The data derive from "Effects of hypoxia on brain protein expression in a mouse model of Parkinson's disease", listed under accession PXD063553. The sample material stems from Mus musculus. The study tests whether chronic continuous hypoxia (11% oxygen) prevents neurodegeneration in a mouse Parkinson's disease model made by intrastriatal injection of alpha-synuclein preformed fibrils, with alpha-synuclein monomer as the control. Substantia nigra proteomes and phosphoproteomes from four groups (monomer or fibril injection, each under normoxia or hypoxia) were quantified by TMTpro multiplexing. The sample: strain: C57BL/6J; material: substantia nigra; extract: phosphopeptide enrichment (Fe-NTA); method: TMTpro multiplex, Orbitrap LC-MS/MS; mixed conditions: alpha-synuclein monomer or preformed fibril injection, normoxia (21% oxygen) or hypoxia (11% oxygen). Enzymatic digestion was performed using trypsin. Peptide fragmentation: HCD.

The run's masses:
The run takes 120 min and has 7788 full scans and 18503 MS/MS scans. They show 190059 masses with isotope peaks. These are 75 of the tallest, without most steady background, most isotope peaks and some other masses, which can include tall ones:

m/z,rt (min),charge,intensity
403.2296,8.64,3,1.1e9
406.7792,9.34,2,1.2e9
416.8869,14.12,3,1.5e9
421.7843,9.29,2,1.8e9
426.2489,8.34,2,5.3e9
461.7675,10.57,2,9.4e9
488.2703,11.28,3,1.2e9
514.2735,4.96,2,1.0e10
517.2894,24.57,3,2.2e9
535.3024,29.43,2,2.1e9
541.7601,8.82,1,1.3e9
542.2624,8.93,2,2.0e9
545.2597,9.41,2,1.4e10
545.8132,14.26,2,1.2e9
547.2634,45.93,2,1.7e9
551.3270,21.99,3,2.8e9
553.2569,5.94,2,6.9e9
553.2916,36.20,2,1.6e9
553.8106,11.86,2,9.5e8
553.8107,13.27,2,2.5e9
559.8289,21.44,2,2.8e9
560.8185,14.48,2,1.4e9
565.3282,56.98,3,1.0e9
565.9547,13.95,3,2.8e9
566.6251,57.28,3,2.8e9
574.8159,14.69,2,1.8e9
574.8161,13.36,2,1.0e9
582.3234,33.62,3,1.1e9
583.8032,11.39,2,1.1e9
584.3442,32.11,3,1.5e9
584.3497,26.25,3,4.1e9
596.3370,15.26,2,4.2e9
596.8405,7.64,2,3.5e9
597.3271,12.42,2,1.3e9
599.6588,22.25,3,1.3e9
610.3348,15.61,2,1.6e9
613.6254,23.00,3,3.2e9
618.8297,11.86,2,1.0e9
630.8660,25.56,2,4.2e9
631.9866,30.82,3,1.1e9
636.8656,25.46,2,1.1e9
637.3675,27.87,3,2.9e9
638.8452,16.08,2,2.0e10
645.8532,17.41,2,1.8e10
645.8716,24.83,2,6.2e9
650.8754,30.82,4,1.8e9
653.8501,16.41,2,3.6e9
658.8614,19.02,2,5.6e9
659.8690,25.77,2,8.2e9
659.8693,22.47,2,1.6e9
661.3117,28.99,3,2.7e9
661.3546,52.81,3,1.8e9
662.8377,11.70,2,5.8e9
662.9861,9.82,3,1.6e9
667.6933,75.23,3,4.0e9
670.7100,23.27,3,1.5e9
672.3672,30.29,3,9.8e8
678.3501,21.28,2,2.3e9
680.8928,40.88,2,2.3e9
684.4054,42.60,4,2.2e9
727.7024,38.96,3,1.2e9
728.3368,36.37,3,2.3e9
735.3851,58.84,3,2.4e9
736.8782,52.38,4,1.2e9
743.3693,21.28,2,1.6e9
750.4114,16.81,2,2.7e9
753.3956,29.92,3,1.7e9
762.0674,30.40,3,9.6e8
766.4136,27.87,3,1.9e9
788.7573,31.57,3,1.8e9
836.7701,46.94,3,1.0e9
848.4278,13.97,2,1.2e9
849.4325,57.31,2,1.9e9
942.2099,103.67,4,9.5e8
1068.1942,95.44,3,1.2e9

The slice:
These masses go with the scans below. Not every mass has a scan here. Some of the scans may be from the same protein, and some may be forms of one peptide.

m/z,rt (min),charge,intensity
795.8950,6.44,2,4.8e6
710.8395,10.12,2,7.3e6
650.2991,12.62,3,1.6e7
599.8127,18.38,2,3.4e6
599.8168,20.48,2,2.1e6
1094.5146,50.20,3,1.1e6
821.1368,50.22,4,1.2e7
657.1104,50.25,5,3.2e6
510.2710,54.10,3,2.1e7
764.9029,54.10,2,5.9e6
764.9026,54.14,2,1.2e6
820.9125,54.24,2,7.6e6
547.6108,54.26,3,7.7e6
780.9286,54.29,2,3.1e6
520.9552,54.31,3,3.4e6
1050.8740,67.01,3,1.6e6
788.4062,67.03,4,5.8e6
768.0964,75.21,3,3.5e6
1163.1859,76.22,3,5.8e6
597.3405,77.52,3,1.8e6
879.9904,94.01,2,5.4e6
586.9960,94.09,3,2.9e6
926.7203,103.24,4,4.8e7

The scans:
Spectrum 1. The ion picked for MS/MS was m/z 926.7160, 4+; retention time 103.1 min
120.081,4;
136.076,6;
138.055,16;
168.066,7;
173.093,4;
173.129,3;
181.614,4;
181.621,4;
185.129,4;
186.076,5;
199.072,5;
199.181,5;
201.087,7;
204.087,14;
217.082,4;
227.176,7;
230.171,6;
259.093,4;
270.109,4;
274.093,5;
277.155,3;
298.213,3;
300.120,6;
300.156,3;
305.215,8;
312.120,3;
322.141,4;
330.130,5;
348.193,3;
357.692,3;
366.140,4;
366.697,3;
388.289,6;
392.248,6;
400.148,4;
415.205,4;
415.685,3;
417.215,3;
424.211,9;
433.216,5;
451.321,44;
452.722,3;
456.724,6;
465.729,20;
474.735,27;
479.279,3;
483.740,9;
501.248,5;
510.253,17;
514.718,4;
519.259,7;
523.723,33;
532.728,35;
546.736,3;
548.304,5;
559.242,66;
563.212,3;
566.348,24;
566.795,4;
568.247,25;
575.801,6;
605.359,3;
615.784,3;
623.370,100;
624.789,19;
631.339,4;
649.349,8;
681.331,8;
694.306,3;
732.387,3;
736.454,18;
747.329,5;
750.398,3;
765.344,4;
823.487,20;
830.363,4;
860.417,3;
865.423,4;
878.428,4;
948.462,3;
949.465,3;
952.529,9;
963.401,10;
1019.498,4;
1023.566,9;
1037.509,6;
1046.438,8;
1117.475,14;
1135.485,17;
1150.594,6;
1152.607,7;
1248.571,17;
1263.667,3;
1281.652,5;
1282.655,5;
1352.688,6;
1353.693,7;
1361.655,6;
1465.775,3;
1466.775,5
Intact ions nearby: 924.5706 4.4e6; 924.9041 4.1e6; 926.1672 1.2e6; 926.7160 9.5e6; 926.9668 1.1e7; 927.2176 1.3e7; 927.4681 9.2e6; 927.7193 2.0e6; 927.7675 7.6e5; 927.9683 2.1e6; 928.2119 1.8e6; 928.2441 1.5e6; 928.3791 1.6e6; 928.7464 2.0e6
Best hit: (tmtpro)-SSS(ph)TTDTALLLADGSSAYLLAEEAESIGDK(tmtpro) (highly likely) or (tmtpro)-SS(ph)STTDTALLLADGSSAYLLAEEAESIGDK(tmtpro) (less likely) or (tmtpro)-SSST(ph)TDTALLLADGSSAYLLAEEAESIGDK(tmtpro) (less likely)
Same sequence; the site is what is uncertain.
Source protein: Transmembrane and coiled-coil domains protein 2 (Tmcc2, Q80W04)
Annotated peaks (best match): 451.321 [y(1)], 566.348 [y(2)], 623.370 [y(3)], 736.454 [y(4)], 823.487 [y(5)], 952.529 [y(6)], 1023.566 [y(7)], 1152.607 [y(8)], 1281.652 [y(9)], 1352.688 [y(10)], 1465.775 [y(11)], 392.248 [b(1)], 479.279 [b(2)], 747.329 [b(4)], 963.401 [b(6)], 1135.485 [b(8)], 1248.571 [b(9)], 1361.655 [b(10)], 605.359 [y(3)-H2O], 548.304 [b(3)-H3PO4], 649.349 [b(4)-H3PO4], 750.398 [b(5)-H3PO4], 830.363 [b(5)-H2O], 865.423 [b(6)-H3PO4], 1046.438 [b(7)-H2O], 1037.509 [b(8)-H3PO4], 1117.475 [b(8)-H2O], 1150.594 [b(9)-H3PO4], 1263.667 [b(10)-H3PO4], 173.093 [internal TA], 185.129 [internal AL], 199.072 [internal TD-H2O], 199.181 [internal LL-CO], 201.087 [internal AE], 217.082 [internal TD], 227.176 [internal LL], 259.093 [internal EE], 277.155 [internal YL], 298.213 [internal ALL], 300.156 [internal LAD], 312.120 [internal AEE-H2O], 322.141 [internal SAY], 330.130 [internal AEE], 348.193 [internal AYL], 136.076 [immonium Y], 305.215 [whole tag], 1282.655 [y(9) 13C], 1353.693 [y(10) 13C], 1466.775 [y(11) 13C]

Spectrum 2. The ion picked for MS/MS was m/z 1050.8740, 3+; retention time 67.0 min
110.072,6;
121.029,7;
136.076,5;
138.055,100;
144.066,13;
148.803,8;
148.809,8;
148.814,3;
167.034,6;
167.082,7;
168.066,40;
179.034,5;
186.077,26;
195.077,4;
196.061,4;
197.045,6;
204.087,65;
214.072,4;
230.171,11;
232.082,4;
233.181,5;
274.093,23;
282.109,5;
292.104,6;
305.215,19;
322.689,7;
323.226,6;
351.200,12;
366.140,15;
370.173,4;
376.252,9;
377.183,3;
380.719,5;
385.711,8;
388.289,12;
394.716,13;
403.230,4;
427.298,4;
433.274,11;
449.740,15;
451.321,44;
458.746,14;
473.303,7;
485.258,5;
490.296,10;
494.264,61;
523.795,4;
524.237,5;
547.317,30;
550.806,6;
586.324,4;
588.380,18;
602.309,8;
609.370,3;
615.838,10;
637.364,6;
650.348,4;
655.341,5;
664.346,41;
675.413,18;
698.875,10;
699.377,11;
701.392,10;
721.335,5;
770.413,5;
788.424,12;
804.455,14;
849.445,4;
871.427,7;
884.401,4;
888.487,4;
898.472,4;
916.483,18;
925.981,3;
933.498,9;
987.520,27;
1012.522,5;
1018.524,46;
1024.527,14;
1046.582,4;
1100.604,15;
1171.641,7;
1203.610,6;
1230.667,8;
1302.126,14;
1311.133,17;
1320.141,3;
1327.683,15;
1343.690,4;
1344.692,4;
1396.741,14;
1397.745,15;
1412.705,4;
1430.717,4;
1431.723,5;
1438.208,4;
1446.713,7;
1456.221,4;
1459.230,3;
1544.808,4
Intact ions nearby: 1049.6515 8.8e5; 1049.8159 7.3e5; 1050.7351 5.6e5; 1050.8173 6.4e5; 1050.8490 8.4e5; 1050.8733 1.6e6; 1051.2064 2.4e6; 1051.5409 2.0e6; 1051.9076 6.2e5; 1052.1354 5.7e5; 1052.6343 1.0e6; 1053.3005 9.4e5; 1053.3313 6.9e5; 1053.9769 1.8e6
Best hit: (tmtpro)-AGGGPGSQALAGDSLIPS(ph)PSLEESHK(tmtpro) (almost certain)
Source protein: C-Jun-amino-terminal kinase-interacting protein 2 (Mapk8ip2, Q9ERE9)
Annotated peaks: 451.321 [y(1)], 588.380 [y(2)], 675.413 [y(3)], 804.455 [y(4)], 933.498 [y(5)], 1046.582 [y(6)], 523.795 [y(6)++], 1230.667 [y(8)], 615.838 [y(8)++], 376.252 [b(1)], 433.274 [b(2)], 490.296 [b(3)], 547.317 [b(4)], 701.392 [b(6)], 788.424 [b(7)], 916.483 [b(8)], 987.520 [b(9)], 1100.604 [b(10)], 1171.641 [b(11)], 1343.690 [b(13)], 1430.717 [b(14)], 650.348 [y(9)-H3PO4++], 1396.741 [y(10)-H3PO4], 698.875 [y(10)-H3PO4++], 770.413 [b(7)-H2O], 898.472 [b(8)-H2O], 1412.705 [b(14)-H2O], 888.487 [a(8)], 370.173 [internal PGSQ], 110.072 [immonium H], 305.215 [whole tag], 699.377 [y(10)-H3PO4++ 13C], 1344.692 [b(13) 13C], 1397.745 [y(10)-H3PO4 13C], 1431.723 [b(14) 13C]

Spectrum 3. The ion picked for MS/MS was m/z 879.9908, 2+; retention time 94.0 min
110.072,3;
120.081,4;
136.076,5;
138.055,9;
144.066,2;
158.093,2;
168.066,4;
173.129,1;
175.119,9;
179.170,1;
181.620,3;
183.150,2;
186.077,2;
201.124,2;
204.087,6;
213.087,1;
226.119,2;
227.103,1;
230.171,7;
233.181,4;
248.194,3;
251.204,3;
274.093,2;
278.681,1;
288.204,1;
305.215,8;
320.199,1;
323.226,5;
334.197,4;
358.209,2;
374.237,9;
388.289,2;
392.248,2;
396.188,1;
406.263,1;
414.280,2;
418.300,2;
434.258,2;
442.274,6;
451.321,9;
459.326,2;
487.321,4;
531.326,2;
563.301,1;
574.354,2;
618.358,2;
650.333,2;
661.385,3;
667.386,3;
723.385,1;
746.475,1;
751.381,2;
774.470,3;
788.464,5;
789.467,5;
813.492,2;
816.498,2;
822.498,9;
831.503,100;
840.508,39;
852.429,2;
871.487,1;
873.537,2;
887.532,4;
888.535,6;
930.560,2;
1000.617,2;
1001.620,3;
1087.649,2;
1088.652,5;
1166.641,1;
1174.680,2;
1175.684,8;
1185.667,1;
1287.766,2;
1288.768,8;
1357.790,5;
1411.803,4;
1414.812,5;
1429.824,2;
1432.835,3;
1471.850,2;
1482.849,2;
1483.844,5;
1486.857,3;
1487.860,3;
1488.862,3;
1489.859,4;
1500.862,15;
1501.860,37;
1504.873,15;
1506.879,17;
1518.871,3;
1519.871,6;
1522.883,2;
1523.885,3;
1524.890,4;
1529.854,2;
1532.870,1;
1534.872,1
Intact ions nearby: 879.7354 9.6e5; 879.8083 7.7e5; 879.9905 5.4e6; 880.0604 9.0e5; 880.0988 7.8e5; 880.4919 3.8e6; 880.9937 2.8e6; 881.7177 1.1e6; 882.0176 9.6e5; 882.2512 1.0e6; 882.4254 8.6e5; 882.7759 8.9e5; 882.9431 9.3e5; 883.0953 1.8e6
Best hit: (tmtpro)-S(ph)LSSIVGLSGVSLR (highly likely)
Source protein: Voltage-gated potassium channel KCNC3 (Kcnc3, Q63959)
Annotated peaks: 175.119 [y(1)], 288.204 [y(2)], 531.326 [y(5)], 618.358 [y(6)], 788.464 [y(8)], 887.532 [y(9)], 1000.617 [y(10)], 1087.649 [y(11)], 1174.680 [y(12)], 1287.766 [y(13)], 158.093 [y(1)-NH3], 358.209 [y(3)-NH3], 487.321 [b(2)-H3PO4], 574.354 [b(3)-H3PO4], 661.385 [b(4)-H3PO4], 774.470 [b(5)-H3PO4], 873.537 [b(6)-H3PO4], 930.560 [b(7)-H3PO4], 305.215 [whole tag]

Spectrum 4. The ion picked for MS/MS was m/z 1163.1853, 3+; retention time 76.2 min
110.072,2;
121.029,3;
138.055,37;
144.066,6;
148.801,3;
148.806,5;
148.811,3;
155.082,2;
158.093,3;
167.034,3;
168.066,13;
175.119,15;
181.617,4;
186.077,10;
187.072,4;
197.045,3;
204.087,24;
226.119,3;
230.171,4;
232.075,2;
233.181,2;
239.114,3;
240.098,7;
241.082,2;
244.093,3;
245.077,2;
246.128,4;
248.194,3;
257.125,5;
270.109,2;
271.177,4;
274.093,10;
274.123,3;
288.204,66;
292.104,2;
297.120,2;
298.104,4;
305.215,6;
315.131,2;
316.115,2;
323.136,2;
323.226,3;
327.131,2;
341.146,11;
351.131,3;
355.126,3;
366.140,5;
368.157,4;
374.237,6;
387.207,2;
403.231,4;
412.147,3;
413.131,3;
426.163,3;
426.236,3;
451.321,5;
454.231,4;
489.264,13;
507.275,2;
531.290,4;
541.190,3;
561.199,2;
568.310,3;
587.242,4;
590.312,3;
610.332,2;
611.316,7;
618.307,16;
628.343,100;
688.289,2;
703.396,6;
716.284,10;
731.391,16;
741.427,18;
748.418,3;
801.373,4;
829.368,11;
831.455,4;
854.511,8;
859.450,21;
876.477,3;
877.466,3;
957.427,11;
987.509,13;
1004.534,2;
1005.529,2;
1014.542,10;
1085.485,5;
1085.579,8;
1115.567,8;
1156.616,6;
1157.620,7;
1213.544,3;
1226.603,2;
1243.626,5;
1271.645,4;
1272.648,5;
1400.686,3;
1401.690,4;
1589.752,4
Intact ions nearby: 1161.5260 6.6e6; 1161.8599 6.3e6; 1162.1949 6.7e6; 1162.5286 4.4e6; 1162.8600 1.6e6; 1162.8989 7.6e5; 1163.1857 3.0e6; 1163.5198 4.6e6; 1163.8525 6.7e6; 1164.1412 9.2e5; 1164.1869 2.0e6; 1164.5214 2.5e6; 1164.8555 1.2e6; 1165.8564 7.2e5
Best hit: (tmtpro)-S(ph)DELQQQQGEEDGAGMEDAAC(cam)LLPGADLR (almost certain)
Source protein: Transmembrane and coiled-coil domains protein 2 (Tmcc2, Q80W04)
Annotated peaks: 175.119 [y(1)], 288.204 [y(2)], 403.231 [y(3)], 531.290 [y(5)], 628.343 [y(6)], 741.427 [y(7)], 854.511 [y(8)], 1014.542 [y(9)], 1085.579 [y(10)], 1156.616 [y(11)], 1271.645 [y(12)], 1400.686 [y(13)], 587.242 [b(2)], 716.284 [b(3)], 829.368 [b(4)], 957.427 [b(5)], 1085.485 [b(6)], 1213.544 [b(7)], 158.093 [y(1)-NH3], 271.177 [y(2)-NH3], 610.332 [y(6)-H2O], 611.316 [y(6)-NH3], 489.264 [b(2)-H3PO4], 618.307 [b(3)-H3PO4], 731.391 [b(4)-H3PO4], 859.450 [b(5)-H3PO4], 987.509 [b(6)-H3PO4], 1115.567 [b(7)-H3PO4], 1243.626 [b(8)-H3PO4], 688.289 [a(3)], 801.373 [a(4)], 155.082 [internal PG], 187.072 [internal GE], 226.119 [internal PGA], 232.075 [internal AC(cam)], 244.093 [internal DGA], 245.077 [internal DE], 246.128 [internal C(cam)L-CO], 257.125 [internal QQ], 274.123 [internal C(cam)L], 297.120 [internal QGE-H2O], 298.104 [internal GEE-H2O], 315.131 [internal QGE], 316.115 [internal GEE], 341.146 [internal PGAD], 387.207 [internal C(cam)LL], 454.231 [internal PGADL], 305.215 [whole tag], 1157.620 [y(11) 13C], 1272.648 [y(12) 13C], 1401.690 [y(13) 13C]

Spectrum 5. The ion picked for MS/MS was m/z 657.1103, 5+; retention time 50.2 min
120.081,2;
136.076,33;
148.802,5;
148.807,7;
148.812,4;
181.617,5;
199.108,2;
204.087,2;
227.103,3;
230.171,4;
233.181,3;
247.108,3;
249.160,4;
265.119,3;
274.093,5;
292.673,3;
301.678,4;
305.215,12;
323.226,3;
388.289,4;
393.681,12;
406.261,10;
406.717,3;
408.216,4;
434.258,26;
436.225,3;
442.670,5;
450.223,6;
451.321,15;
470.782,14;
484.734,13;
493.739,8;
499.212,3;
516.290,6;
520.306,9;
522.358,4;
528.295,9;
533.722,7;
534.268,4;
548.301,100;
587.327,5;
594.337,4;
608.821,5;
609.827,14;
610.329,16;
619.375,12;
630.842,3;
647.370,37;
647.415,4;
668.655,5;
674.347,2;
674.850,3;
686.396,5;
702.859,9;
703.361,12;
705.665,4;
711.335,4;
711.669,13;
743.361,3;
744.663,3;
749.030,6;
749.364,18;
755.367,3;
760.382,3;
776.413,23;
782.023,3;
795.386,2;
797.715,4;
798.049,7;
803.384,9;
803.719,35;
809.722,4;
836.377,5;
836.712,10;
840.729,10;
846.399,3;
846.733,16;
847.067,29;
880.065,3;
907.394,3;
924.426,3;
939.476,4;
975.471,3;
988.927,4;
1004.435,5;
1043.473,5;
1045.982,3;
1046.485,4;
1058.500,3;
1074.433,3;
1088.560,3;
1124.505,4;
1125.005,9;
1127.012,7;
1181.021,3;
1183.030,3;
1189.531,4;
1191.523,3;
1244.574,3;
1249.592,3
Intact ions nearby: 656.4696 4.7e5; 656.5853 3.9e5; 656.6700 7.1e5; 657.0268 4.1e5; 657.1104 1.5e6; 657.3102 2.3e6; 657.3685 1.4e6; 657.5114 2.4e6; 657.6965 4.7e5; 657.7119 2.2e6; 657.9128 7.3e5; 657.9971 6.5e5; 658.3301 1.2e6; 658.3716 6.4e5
Best hit: (tmtpro)-ENVEYIEREES(ph)DGEYDEFGRK(tmtpro) (almost certain)
Source protein: Zinc finger Ran-binding domain-containing protein 2 (Zranb2, Q9R020)
Annotated peaks: 451.321 [y(1)], 406.261 [y(4)++], 470.782 [y(5)++], 528.295 [y(6)++], 609.827 [y(7)++], 674.347 [y(8)++], 702.859 [y(9)++], 434.258 [b(1)], 548.301 [b(2)], 647.370 [b(3)], 776.413 [b(4)], 939.476 [b(5)], 647.415 [y(3)-NH3], 520.306 [a(2)], 619.375 [a(3)], 120.081 [immonium F], 136.076 [immonium Y], 305.215 [whole tag], 610.329 [y(7)++ 13C], 674.850 [y(8)++ 13C], 703.361 [y(9)++ 13C]

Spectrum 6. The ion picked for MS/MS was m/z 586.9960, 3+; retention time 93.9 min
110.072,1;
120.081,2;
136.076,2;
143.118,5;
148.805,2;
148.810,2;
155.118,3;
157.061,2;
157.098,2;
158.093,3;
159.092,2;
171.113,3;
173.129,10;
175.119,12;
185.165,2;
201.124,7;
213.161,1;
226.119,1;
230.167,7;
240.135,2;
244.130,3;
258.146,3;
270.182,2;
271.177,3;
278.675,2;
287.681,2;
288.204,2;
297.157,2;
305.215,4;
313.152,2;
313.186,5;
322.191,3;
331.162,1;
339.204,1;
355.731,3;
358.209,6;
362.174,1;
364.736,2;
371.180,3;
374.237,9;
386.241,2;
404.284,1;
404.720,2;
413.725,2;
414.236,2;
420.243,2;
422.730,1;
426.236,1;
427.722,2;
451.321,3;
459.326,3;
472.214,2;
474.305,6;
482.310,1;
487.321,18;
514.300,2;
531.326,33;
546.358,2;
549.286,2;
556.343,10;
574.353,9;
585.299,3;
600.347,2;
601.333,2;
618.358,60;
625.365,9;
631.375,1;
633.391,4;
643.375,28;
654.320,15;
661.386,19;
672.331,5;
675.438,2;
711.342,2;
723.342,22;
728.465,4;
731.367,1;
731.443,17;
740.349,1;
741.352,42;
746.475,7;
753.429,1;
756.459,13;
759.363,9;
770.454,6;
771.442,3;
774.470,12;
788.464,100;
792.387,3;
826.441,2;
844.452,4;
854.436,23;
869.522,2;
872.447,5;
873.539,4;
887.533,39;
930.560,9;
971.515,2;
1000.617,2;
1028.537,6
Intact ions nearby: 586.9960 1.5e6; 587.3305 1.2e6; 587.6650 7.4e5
The same neutral mass as scan 3, at another charge and at about the same time. Recurring here: scan 3's y(1), y(2), y(5), y(6), y(8), y(9) and y(10).
Best hit: (tmtpro)-S(ph)LSSIVGLSGVSLR (almost certain)
Source protein: Voltage-gated potassium channel KCNC3 (Kcnc3, Q63959)
Annotated peaks: 175.119 [y(1)], 288.204 [y(2)], 474.305 [y(4)], 531.326 [y(5)], 618.358 [y(6)], 731.443 [y(7)], 788.464 [y(8)], 887.533 [y(9)], 1000.617 [y(10)], 472.214 [b(1)], 585.299 [b(2)], 672.331 [b(3)], 759.363 [b(4)], 872.447 [b(5)], 971.515 [b(6)], 1028.537 [b(7)], 158.093 [y(1)-NH3], 271.177 [y(2)-NH3], 358.209 [y(3)-NH3], 514.300 [y(5)-NH3], 600.347 [y(6)-H2O], 601.333 [y(6)-NH3], 770.454 [y(8)-H2O], 771.442 [y(8)-NH3], 869.522 [y(9)-H2O], 487.321 [b(2)-H3PO4], 574.353 [b(3)-H3PO4], 654.320 [b(3)-H2O], 661.386 [b(4)-H3PO4], 741.352 [b(4)-H2O], 774.470 [b(5)-H3PO4], 854.436 [b(5)-H2O], 873.539 [b(6)-H3PO4], 930.560 [b(7)-H3PO4], 731.367 [a(4)], 844.452 [a(5)], 143.118 [internal GL-CO], 157.098 [internal VG], 171.113 [internal GL], 173.129 [internal LS-CO], 185.165 [internal IV-CO], 201.124 [internal LS], 213.161 [internal IV], 226.119 [internal SGV-H2O], 240.135 [internal GLS-H2O], 244.130 [internal SGV], 258.146 [internal GLS], 270.182 [internal IVG], 331.162 [internal SGVS], 305.215 [whole tag]

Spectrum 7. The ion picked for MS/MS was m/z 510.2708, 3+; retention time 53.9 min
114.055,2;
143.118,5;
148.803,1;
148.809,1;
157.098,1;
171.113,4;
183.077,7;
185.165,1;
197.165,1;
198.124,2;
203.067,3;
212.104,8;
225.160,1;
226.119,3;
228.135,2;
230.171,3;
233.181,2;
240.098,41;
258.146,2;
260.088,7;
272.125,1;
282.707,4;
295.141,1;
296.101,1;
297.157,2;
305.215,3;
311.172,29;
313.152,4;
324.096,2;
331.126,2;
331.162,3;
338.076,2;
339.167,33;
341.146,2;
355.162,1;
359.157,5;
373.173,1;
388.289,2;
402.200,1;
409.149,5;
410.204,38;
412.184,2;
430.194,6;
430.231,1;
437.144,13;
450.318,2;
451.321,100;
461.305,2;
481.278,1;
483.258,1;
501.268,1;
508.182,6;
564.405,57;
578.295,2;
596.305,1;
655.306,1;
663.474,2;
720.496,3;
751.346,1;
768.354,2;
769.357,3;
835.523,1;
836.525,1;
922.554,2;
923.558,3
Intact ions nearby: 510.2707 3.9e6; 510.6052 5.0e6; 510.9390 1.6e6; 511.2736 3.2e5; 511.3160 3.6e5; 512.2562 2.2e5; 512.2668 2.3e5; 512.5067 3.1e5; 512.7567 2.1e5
Best hit: (ac)-AS(ph)GVAVSDGVIK(tmtpro) (almost certain)
Source protein: Cofilin-1 (Cfl1, P18760)
Annotated peaks: 451.321 [y(1)], 564.405 [y(2)], 282.707 [y(2)++], 663.474 [y(3)], 720.496 [y(4)], 835.523 [y(5)], 922.554 [y(6)], 114.055 [b(1)], 338.076 [b(3)], 437.144 [b(4)], 508.182 [b(5)], 183.077 [b(2)-H3PO4], 240.098 [b(3)-H3PO4], 339.167 [b(4)-H3PO4], 410.204 [b(5)-H3PO4], 596.305 [b(7)-H3PO4], 768.354 [b(9)-H3PO4], 409.149 [a(4)], 143.118 [internal VA-CO], 157.098 [internal GV], 171.113 [internal VA], 203.067 [internal SD], 228.135 [internal GVA], 258.146 [internal AVS], 260.088 [internal SDG], 272.125 [internal DGV], 324.096 [internal S(ph)GV], 359.157 [internal VSDG], 373.173 [internal AVSD], 305.215 [whole tag]

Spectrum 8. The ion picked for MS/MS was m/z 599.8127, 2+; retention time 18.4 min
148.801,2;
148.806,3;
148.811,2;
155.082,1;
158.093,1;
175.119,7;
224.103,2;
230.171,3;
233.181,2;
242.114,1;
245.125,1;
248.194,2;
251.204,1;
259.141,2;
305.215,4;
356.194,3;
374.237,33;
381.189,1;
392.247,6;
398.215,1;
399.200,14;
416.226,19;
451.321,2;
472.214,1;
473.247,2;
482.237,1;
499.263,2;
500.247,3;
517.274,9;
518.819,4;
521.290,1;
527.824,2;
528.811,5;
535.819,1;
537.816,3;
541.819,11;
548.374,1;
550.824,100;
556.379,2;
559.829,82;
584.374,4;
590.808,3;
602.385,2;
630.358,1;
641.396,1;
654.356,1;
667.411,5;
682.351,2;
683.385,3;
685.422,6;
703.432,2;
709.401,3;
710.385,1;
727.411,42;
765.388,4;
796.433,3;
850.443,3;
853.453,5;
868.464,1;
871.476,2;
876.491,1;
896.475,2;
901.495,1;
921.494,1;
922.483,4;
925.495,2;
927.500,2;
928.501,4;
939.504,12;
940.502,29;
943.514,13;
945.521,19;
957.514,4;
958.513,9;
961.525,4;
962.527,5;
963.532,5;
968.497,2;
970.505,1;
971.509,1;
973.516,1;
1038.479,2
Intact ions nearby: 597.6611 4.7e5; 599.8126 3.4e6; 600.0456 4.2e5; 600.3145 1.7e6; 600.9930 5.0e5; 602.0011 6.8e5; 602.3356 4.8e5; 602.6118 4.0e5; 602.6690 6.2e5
Best hit: (tmtpro)-S(ph)PITPGSR (almost certain)
Source protein: Voltage-gated potassium channel KCNC3 (Kcnc3, Q63959)
Annotated peaks: 175.119 [y(1)], 416.226 [y(4)], 517.274 [y(5)], 259.141 [y(5)++], 630.358 [y(6)], 727.411 [y(7)], 472.214 [b(1)], 682.351 [b(3)], 158.093 [y(1)-NH3], 245.125 [y(2)-NH3], 398.215 [y(4)-H2O], 399.200 [y(4)-NH3], 499.263 [y(5)-H2O], 500.247 [y(5)-NH3], 709.401 [y(7)-H2O], 710.385 [y(7)-NH3], 584.374 [b(3)-H3PO4], 685.422 [b(4)-H3PO4], 765.388 [b(4)-H2O], 654.356 [a(3)], 550.824 [parent-H3PO4++], 590.808 [parent-H2O++], 155.082 [internal PG], 224.103 [internal PGS-H2O], 242.114 [internal PGS], 305.215 [whole tag]

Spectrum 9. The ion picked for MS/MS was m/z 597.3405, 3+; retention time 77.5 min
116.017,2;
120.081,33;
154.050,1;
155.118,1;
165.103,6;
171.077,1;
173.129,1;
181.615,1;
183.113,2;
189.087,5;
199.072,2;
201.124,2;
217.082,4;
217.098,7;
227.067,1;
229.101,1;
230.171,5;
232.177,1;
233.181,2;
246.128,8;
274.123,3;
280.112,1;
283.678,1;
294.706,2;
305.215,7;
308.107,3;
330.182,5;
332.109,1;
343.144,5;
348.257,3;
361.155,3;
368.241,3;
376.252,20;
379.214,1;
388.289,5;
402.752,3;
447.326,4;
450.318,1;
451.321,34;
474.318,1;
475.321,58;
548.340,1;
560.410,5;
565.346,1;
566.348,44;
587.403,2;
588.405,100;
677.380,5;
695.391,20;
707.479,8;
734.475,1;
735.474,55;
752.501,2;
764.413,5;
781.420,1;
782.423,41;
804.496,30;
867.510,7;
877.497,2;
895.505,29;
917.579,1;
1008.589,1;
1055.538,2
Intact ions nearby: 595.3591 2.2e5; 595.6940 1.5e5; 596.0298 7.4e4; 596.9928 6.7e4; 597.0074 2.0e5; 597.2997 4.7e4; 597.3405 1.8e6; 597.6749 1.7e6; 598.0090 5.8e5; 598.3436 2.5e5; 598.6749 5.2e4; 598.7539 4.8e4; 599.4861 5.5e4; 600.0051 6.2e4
Best hit: (tmtpro)-AVLFC(cam)LSEDK(tmtpro) (almost certain)
Source protein: Cofilin-1 (Cfl1, P18760)
Annotated peaks: 451.321 [y(1)], 566.348 [y(2)], 283.678 [y(2)++], 695.391 [y(3)], 782.423 [y(4)], 1055.538 [y(6)], 376.252 [b(1)], 475.321 [b(2)], 588.405 [b(3)], 735.474 [b(4)], 895.505 [b(5)], 1008.589 [b(6)], 548.340 [y(2)-H2O], 677.380 [y(3)-H2O], 764.413 [y(4)-H2O], 877.497 [b(5)-H2O], 348.257 [a(1)], 447.326 [a(2)], 560.410 [a(3)], 707.479 [a(4)], 867.510 [a(5)], 173.129 [internal LS-CO], 183.113 [internal LS-H2O], 189.087 [internal SE-CO], 199.072 [internal SE-H2O], 201.124 [internal LS], 217.082 [internal SE], 246.128 [internal C(cam)L-CO], 274.123 [internal C(cam)L], 280.112 [internal FC(cam)-CO], 308.107 [internal FC(cam)], 332.109 [internal SED], 343.144 [internal C(cam)LS-H2O], 361.155 [internal C(cam)LS], 120.081 [immonium F], 305.215 [whole tag]

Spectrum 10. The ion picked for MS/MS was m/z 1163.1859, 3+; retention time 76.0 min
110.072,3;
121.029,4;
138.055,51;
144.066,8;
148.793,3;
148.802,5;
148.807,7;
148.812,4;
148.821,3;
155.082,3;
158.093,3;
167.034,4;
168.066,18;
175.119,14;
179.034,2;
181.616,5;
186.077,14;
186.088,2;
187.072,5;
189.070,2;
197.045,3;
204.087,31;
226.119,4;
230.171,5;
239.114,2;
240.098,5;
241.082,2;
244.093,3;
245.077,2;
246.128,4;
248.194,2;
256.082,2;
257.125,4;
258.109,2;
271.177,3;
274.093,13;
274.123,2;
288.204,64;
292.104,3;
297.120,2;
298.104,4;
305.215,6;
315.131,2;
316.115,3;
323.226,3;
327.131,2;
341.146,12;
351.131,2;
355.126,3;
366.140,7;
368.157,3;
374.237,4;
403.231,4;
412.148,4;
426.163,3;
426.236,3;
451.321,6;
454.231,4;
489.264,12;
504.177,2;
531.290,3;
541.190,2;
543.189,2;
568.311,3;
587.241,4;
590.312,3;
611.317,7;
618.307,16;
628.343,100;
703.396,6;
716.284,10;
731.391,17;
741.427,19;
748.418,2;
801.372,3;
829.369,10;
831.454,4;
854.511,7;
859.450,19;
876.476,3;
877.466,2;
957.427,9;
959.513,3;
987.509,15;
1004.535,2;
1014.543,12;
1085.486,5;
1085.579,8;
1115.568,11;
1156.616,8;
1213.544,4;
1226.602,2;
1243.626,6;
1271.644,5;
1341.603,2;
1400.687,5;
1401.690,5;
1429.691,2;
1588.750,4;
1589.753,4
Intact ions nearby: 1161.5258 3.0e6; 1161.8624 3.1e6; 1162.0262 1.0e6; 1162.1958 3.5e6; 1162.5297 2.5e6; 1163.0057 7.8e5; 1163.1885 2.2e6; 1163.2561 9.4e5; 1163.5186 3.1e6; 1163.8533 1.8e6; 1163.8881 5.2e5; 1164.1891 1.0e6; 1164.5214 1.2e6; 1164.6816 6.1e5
The same precursor as scan 4 and at about the same time. Shared peaks include scan 4's y(6), y(7), y(8), y(9), y(10), y(11), y(12) and y(13).
Best hit: (tmtpro)-S(ph)DELQQQQGEEDGAGMEDAAC(cam)LLPGADLR (almost certain)
Source protein: Transmembrane and coiled-coil domains protein 2 (Tmcc2, Q80W04)
Annotated peaks: 175.119 [y(1)], 288.204 [y(2)], 403.231 [y(3)], 531.290 [y(5)], 628.343 [y(6)], 741.427 [y(7)], 854.511 [y(8)], 1014.543 [y(9)], 1085.579 [y(10)], 1156.616 [y(11)], 1271.644 [y(12)], 1400.687 [y(13)], 1588.750 [y(15)], 587.241 [b(2)], 716.284 [b(3)], 829.369 [b(4)], 957.427 [b(5)], 1085.486 [b(6)], 1213.544 [b(7)], 1341.603 [b(8)], 158.093 [y(1)-NH3], 271.177 [y(2)-NH3], 611.317 [y(6)-NH3], 489.264 [b(2)-H3PO4], 618.307 [b(3)-H3PO4], 731.391 [b(4)-H3PO4], 859.450 [b(5)-H3PO4], 987.509 [b(6)-H3PO4], 1115.568 [b(7)-H3PO4], 1243.626 [b(8)-H3PO4], 1429.691 [b(10)-H3PO4], 801.372 [a(4)], 155.082 [internal PG], 186.088 [internal QG], 187.072 [internal GE], 189.070 [internal GM], 226.119 [internal PGA], 244.093 [internal DGA], 245.077 [internal DE], 246.128 [internal C(cam)L-CO], 257.125 [internal QQ], 258.109 [internal DAA], 274.123 [internal C(cam)L], 297.120 [internal QGE-H2O], 298.104 [internal GEE-H2O], 315.131 [internal QGE], 316.115 [internal GEE], 341.146 [internal PGAD], 454.231 [internal PGADL], 305.215 [whole tag], 1401.690 [y(13) 13C], 1589.753 [y(15) 13C]

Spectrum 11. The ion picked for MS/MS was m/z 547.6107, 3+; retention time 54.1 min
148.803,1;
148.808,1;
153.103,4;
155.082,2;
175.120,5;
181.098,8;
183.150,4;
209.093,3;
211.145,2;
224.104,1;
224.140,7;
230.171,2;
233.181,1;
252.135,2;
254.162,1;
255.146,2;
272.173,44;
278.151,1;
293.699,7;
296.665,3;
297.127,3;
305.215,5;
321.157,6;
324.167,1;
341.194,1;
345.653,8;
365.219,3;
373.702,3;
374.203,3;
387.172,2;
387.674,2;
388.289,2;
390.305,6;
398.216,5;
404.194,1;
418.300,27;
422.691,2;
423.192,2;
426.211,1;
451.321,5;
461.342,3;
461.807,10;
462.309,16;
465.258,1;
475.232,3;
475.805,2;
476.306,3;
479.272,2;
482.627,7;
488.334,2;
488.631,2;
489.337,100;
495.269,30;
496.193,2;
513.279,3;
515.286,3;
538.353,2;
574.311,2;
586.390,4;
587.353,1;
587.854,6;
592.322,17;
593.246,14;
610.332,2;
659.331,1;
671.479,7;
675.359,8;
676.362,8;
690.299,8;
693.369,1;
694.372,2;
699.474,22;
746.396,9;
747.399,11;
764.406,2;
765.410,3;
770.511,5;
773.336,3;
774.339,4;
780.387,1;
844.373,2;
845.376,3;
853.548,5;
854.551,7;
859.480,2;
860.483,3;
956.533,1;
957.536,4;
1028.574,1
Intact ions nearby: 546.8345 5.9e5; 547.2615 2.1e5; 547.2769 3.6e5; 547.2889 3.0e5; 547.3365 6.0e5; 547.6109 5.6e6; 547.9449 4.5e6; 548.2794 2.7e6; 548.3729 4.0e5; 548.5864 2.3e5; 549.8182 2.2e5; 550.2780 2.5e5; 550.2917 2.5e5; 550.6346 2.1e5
Best hit: (tmtpro)-LAPLAT(ph)PPGS(ph)PR (almost certain)
Source protein: Voltage-gated potassium channel KCNC3 (Kcnc3, Q63959)
Annotated peaks: 175.120 [y(1)], 272.173 [y(2)], 496.193 [y(4)], 593.246 [y(5)], 297.127 [y(5)++], 690.299 [y(6)], 345.653 [y(6)++], 418.300 [b(1)], 489.337 [b(2)], 586.390 [b(3)], 699.474 [b(4)], 770.511 [b(5)], 254.162 [y(2)-H2O], 255.146 [y(2)-NH3], 341.194 [y(3)-H3PO4], 398.216 [y(4)-H3PO4], 495.269 [y(5)-H3PO4], 592.322 [y(6)-H3PO4], 296.665 [y(6)-H3PO4++], 773.336 [y(7)-H3PO4], 387.172 [y(7)-H3PO4++], 844.373 [y(8)-H3PO4], 422.691 [y(8)-H3PO4++], 853.548 [b(6)-H3PO4], 390.305 [a(1)], 461.342 [a(2)], 671.479 [a(4)], 155.082 [internal PG], 183.150 [internal PL-CO], 211.145 [internal PL], 252.135 [internal PPG], 305.215 [whole tag]

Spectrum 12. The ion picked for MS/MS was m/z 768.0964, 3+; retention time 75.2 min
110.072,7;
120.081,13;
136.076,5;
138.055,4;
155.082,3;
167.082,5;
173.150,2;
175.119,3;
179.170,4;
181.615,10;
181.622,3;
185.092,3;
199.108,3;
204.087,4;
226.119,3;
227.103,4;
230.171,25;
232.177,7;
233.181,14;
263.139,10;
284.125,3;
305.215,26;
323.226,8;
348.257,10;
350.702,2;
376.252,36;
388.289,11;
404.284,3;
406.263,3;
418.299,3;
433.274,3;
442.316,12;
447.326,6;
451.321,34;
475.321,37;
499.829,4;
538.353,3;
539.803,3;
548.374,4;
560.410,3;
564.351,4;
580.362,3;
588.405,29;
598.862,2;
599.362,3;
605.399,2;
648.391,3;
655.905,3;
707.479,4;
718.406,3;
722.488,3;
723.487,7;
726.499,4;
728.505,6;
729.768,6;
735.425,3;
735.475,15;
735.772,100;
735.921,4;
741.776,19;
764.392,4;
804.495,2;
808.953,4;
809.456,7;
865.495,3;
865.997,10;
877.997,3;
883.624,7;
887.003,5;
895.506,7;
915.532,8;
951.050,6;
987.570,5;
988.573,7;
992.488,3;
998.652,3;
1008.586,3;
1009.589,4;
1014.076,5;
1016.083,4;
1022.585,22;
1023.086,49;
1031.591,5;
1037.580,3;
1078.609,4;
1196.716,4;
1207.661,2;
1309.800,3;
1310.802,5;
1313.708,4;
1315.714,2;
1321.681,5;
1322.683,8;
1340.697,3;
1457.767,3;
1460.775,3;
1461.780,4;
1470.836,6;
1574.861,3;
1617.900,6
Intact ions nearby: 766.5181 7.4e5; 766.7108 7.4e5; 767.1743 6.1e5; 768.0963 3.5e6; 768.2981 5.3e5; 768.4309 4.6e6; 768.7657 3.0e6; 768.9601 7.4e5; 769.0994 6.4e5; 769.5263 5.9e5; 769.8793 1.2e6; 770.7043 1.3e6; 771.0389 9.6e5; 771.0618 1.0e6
Against scan 9, this peptide measures about 512.27 Da heavier. The peaks in common include that scan's b(1), b(2), b(3), b(4), b(5), b(6) and y(1).
Best hit: (tmtpro)-AVLFC(cam)LS(ph)EDK(tmtpro)K(tmtpro) (almost certain)
Source protein: Cofilin-1 (Cfl1, P18760)
Annotated peaks: 451.321 [y(1)], 883.624 [y(2)], 442.316 [y(2)++], 998.652 [y(3)], 499.829 [y(3)++], 564.351 [y(4)++], 376.252 [b(1)], 475.321 [b(2)], 588.405 [b(3)], 735.475 [b(4)], 895.506 [b(5)], 1008.586 [b(6)], 1196.716 [y(5)-H3PO4], 598.862 [y(5)-H3PO4++], 1309.800 [y(6)-H3PO4], 808.953 [y(8)-H3PO4++], 865.495 [y(9)-H3PO4++], 1321.681 [b(9)-H3PO4], 348.257 [a(1)], 447.326 [a(2)], 560.410 [a(3)], 707.479 [a(4)], 120.081 [immonium F], 305.215 [whole tag], 599.362 [y(5)-H3PO4++ 13C], 809.456 [y(8)-H3PO4++ 13C], 1310.802 [y(6)-H3PO4 13C]

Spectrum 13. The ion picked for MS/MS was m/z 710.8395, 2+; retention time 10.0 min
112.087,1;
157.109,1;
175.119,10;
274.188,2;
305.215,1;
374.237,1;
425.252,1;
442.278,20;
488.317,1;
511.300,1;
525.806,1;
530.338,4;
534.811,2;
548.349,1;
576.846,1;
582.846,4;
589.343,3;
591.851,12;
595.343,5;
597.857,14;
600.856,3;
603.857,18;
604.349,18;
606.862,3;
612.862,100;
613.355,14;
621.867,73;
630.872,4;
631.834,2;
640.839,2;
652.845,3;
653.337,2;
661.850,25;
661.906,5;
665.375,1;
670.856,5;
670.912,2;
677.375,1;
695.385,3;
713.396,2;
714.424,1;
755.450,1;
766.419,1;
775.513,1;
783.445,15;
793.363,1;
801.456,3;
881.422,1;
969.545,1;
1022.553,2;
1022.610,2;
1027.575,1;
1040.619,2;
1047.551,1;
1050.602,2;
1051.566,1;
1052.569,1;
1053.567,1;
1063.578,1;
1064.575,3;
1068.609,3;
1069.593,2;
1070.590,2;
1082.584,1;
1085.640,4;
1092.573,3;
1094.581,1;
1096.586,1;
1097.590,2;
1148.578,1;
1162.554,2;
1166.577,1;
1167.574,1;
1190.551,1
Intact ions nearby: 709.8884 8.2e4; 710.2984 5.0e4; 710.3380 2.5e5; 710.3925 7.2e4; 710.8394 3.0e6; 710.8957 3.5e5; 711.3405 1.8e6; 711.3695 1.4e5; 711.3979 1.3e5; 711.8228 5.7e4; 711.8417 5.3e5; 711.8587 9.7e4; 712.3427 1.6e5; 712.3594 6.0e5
Best hit: (tmtpro)-S(ph)RPSS(ph)PAVR (almost certain)
Source protein: Zinc finger Ran-binding domain-containing protein 2 (Zranb2, Q9R020)
Annotated peaks: 175.119 [y(1)], 274.188 [y(2)], 442.278 [y(4)], 793.363 [y(7)], 157.109 [y(1)-H2O], 425.252 [y(4)-NH3], 511.300 [y(5)-H3PO4], 695.385 [y(7)-H3PO4], 530.338 [b(2)-H3PO4], 714.424 [b(4)-H3PO4], 881.422 [b(5)-H3PO4], 1148.578 [b(8)-H3PO4], 661.850 [parent-H3PO4++], 112.087 [immonium R-NH3], 305.215 [whole tag]

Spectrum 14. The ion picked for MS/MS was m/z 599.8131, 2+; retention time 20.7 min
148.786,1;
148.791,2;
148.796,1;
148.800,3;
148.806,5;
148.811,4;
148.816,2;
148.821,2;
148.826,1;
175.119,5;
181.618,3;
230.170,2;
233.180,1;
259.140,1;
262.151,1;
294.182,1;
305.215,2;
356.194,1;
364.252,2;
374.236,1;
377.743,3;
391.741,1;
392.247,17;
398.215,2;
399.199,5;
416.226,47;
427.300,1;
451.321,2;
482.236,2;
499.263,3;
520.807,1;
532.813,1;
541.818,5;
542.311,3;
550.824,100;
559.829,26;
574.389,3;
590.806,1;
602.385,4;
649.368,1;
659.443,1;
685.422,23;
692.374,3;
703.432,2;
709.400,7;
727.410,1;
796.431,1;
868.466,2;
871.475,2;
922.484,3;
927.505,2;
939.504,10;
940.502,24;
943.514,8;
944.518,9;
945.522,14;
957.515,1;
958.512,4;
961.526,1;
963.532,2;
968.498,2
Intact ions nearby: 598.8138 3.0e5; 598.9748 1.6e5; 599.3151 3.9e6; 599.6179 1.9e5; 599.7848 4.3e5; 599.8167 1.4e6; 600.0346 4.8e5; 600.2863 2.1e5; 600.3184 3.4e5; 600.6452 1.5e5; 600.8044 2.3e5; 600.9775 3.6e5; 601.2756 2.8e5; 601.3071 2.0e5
Best hit: (tmtpro)-SPIT(ph)PGSR (almost certain)
Source protein: Voltage-gated potassium channel KCNC3 (Kcnc3, Q63959)
Annotated peaks: 175.119 [y(1)], 262.151 [y(2)], 416.226 [y(4)], 392.247 [b(1)], 602.385 [b(3)], 398.215 [y(4)-H2O], 399.199 [y(4)-NH3], 499.263 [y(5)-H3PO4], 709.400 [y(7)-H3PO4], 685.422 [b(4)-H3PO4], 364.252 [a(1)], 574.389 [a(3)], 550.824 [parent-H3PO4++], 590.806 [parent-H2O++], 305.215 [whole tag]

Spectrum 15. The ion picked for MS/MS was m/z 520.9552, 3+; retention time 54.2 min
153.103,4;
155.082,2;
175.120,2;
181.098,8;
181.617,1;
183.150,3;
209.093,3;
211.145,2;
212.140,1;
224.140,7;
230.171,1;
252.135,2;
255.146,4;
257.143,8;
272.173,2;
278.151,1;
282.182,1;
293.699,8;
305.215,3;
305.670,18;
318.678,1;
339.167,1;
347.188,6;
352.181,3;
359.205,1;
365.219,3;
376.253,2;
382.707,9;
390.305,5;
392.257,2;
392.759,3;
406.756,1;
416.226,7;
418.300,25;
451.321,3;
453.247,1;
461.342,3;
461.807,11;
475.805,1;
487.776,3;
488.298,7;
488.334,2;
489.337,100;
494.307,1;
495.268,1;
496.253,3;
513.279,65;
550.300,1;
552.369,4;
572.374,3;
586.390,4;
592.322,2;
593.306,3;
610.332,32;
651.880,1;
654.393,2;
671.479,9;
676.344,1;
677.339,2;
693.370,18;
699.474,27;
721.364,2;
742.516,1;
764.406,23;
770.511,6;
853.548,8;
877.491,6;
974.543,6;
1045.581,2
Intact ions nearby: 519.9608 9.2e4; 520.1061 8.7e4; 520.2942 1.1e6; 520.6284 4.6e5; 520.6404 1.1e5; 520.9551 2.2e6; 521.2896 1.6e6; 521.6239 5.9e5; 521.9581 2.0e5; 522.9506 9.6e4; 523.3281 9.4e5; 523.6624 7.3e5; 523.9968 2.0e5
Against scan 11, the neutral mass is about 79.97 Da lighter. Recurring here: that scan's b(1), b(2), b(3), b(4), b(5), y(1) and y(2). Moved by the same mass, divided by the ion's charge: scan 11's y(4) to 416.226, y(5) to 513.279, y(5)++ to 257.143, y(6) to 610.332, y(6)++ to 305.670.
Best hit: (tmtpro)-LAPLAT(ph)PPGSPR (almost certain)
Source protein: Voltage-gated potassium channel KCNC3 (Kcnc3, Q63959)
Annotated peaks: 175.120 [y(1)], 272.173 [y(2)], 359.205 [y(3)], 416.226 [y(4)], 513.279 [y(5)], 257.143 [y(5)++], 610.332 [y(6)], 305.670 [y(6)++], 418.300 [b(1)], 489.337 [b(2)], 586.390 [b(3)], 699.474 [b(4)], 770.511 [b(5)], 255.146 [y(2)-NH3], 495.268 [y(5)-H2O], 496.253 [y(5)-NH3], 592.322 [y(6)-H2O], 593.306 [y(6)-NH3], 693.370 [y(7)-H3PO4], 347.188 [y(7)-H3PO4++], 764.406 [y(8)-H3PO4], 382.707 [y(8)-H3PO4++], 877.491 [y(9)-H3PO4], 974.543 [y(10)-H3PO4], 487.776 [y(10)-H3PO4++], 1045.581 [y(11)-H3PO4], 853.548 [b(6)-H3PO4], 390.305 [a(1)], 461.342 [a(2)], 671.479 [a(4)], 742.516 [a(5)], 488.298 [parent-H3PO4+++], 155.082 [internal PG], 183.150 [internal PL-CO], 211.145 [internal PL], 252.135 [internal PPG], 282.182 [internal APL], 339.167 [internal PPGS], 305.215 [whole tag]

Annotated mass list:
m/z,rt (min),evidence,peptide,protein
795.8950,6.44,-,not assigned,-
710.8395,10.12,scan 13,(tmtpro)-S(ph)RPSS(ph)PAVR,Zranb2
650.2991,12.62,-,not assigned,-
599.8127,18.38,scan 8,(tmtpro)-S(ph)PITPGSR,Kcnc3
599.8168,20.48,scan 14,(tmtpro)-SPIT(ph)PGSR,Kcnc3
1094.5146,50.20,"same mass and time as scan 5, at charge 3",(tmtpro)-ENVEYIEREES(ph)DGEYDEFGRK(tmtpro),Zranb2
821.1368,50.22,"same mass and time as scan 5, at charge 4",(tmtpro)-ENVEYIEREES(ph)DGEYDEFGRK(tmtpro),Zranb2
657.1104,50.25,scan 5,(tmtpro)-ENVEYIEREES(ph)DGEYDEFGRK(tmtpro),Zranb2
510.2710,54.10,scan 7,(ac)-AS(ph)GVAVSDGVIK(tmtpro),Cfl1
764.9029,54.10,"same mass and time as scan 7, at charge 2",(ac)-AS(ph)GVAVSDGVIK(tmtpro),Cfl1
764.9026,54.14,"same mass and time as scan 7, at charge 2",(ac)-AS(ph)GVAVSDGVIK(tmtpro),Cfl1
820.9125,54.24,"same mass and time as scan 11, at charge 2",(tmtpro)-LAPLAT(ph)PPGS(ph)PR,Kcnc3
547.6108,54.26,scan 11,(tmtpro)-LAPLAT(ph)PPGS(ph)PR,Kcnc3
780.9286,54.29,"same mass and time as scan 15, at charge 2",(tmtpro)-LAPLAT(ph)PPGSPR,Kcnc3
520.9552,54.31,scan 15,(tmtpro)-LAPLAT(ph)PPGSPR,Kcnc3
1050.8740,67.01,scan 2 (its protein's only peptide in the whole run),(tmtpro)-AGGGPGSQALAGDSLIPS(ph)PSLEESHK(tmtpro),Mapk8ip2 (rests on one peptide)
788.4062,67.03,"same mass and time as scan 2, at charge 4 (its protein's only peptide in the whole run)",(tmtpro)-AGGGPGSQALAGDSLIPS(ph)PSLEESHK(tmtpro),Mapk8ip2 (rests on one peptide)
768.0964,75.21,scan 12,(tmtpro)-AVLFC(cam)LS(ph)EDK(tmtpro)K(tmtpro),Cfl1
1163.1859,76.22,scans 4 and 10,(tmtpro)-S(ph)DELQQQQGEEDGAGMEDAAC(cam)LLPGADLR,Tmcc2
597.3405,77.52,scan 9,(tmtpro)-AVLFC(cam)LSEDK(tmtpro),Cfl1
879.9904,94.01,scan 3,(tmtpro)-S(ph)LSSIVGLSGVSLR,Kcnc3
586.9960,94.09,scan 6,(tmtpro)-S(ph)LSSIVGLSGVSLR,Kcnc3
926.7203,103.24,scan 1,(tmtpro)-SSS(ph)TTDTALLLADGSSAYLLAEEAESIGDK(tmtpro) (site uncertain),Tmcc2

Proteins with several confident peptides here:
- Scans 1, 4 and 10: 2 peptides of Transmembrane and coiled-coil domains protein 2 (Tmcc2, Q80W04). These scans cover residues 6-34 and 215-244 of its 706 residues.
- Scans 3, 6, 8, 11, 14 and 15: 3 peptides of Voltage-gated potassium channel KCNC3 (Kcnc3, Q63959). These scans cover residues 692-699 and 731-756 of its 769 residues.
- Scans 5 and 13: 2 peptides of Zinc finger Ran-binding domain-containing protein 2 (Zranb2, Q9R020). These scans cover residues 110-130 and 290-298 of its 330 residues.
- Scans 7, 9 and 12: 3 peptides of Cofilin-1 (Cfl1, P18760). These scans cover residues 2-13 and 35-45 of its 166 residues.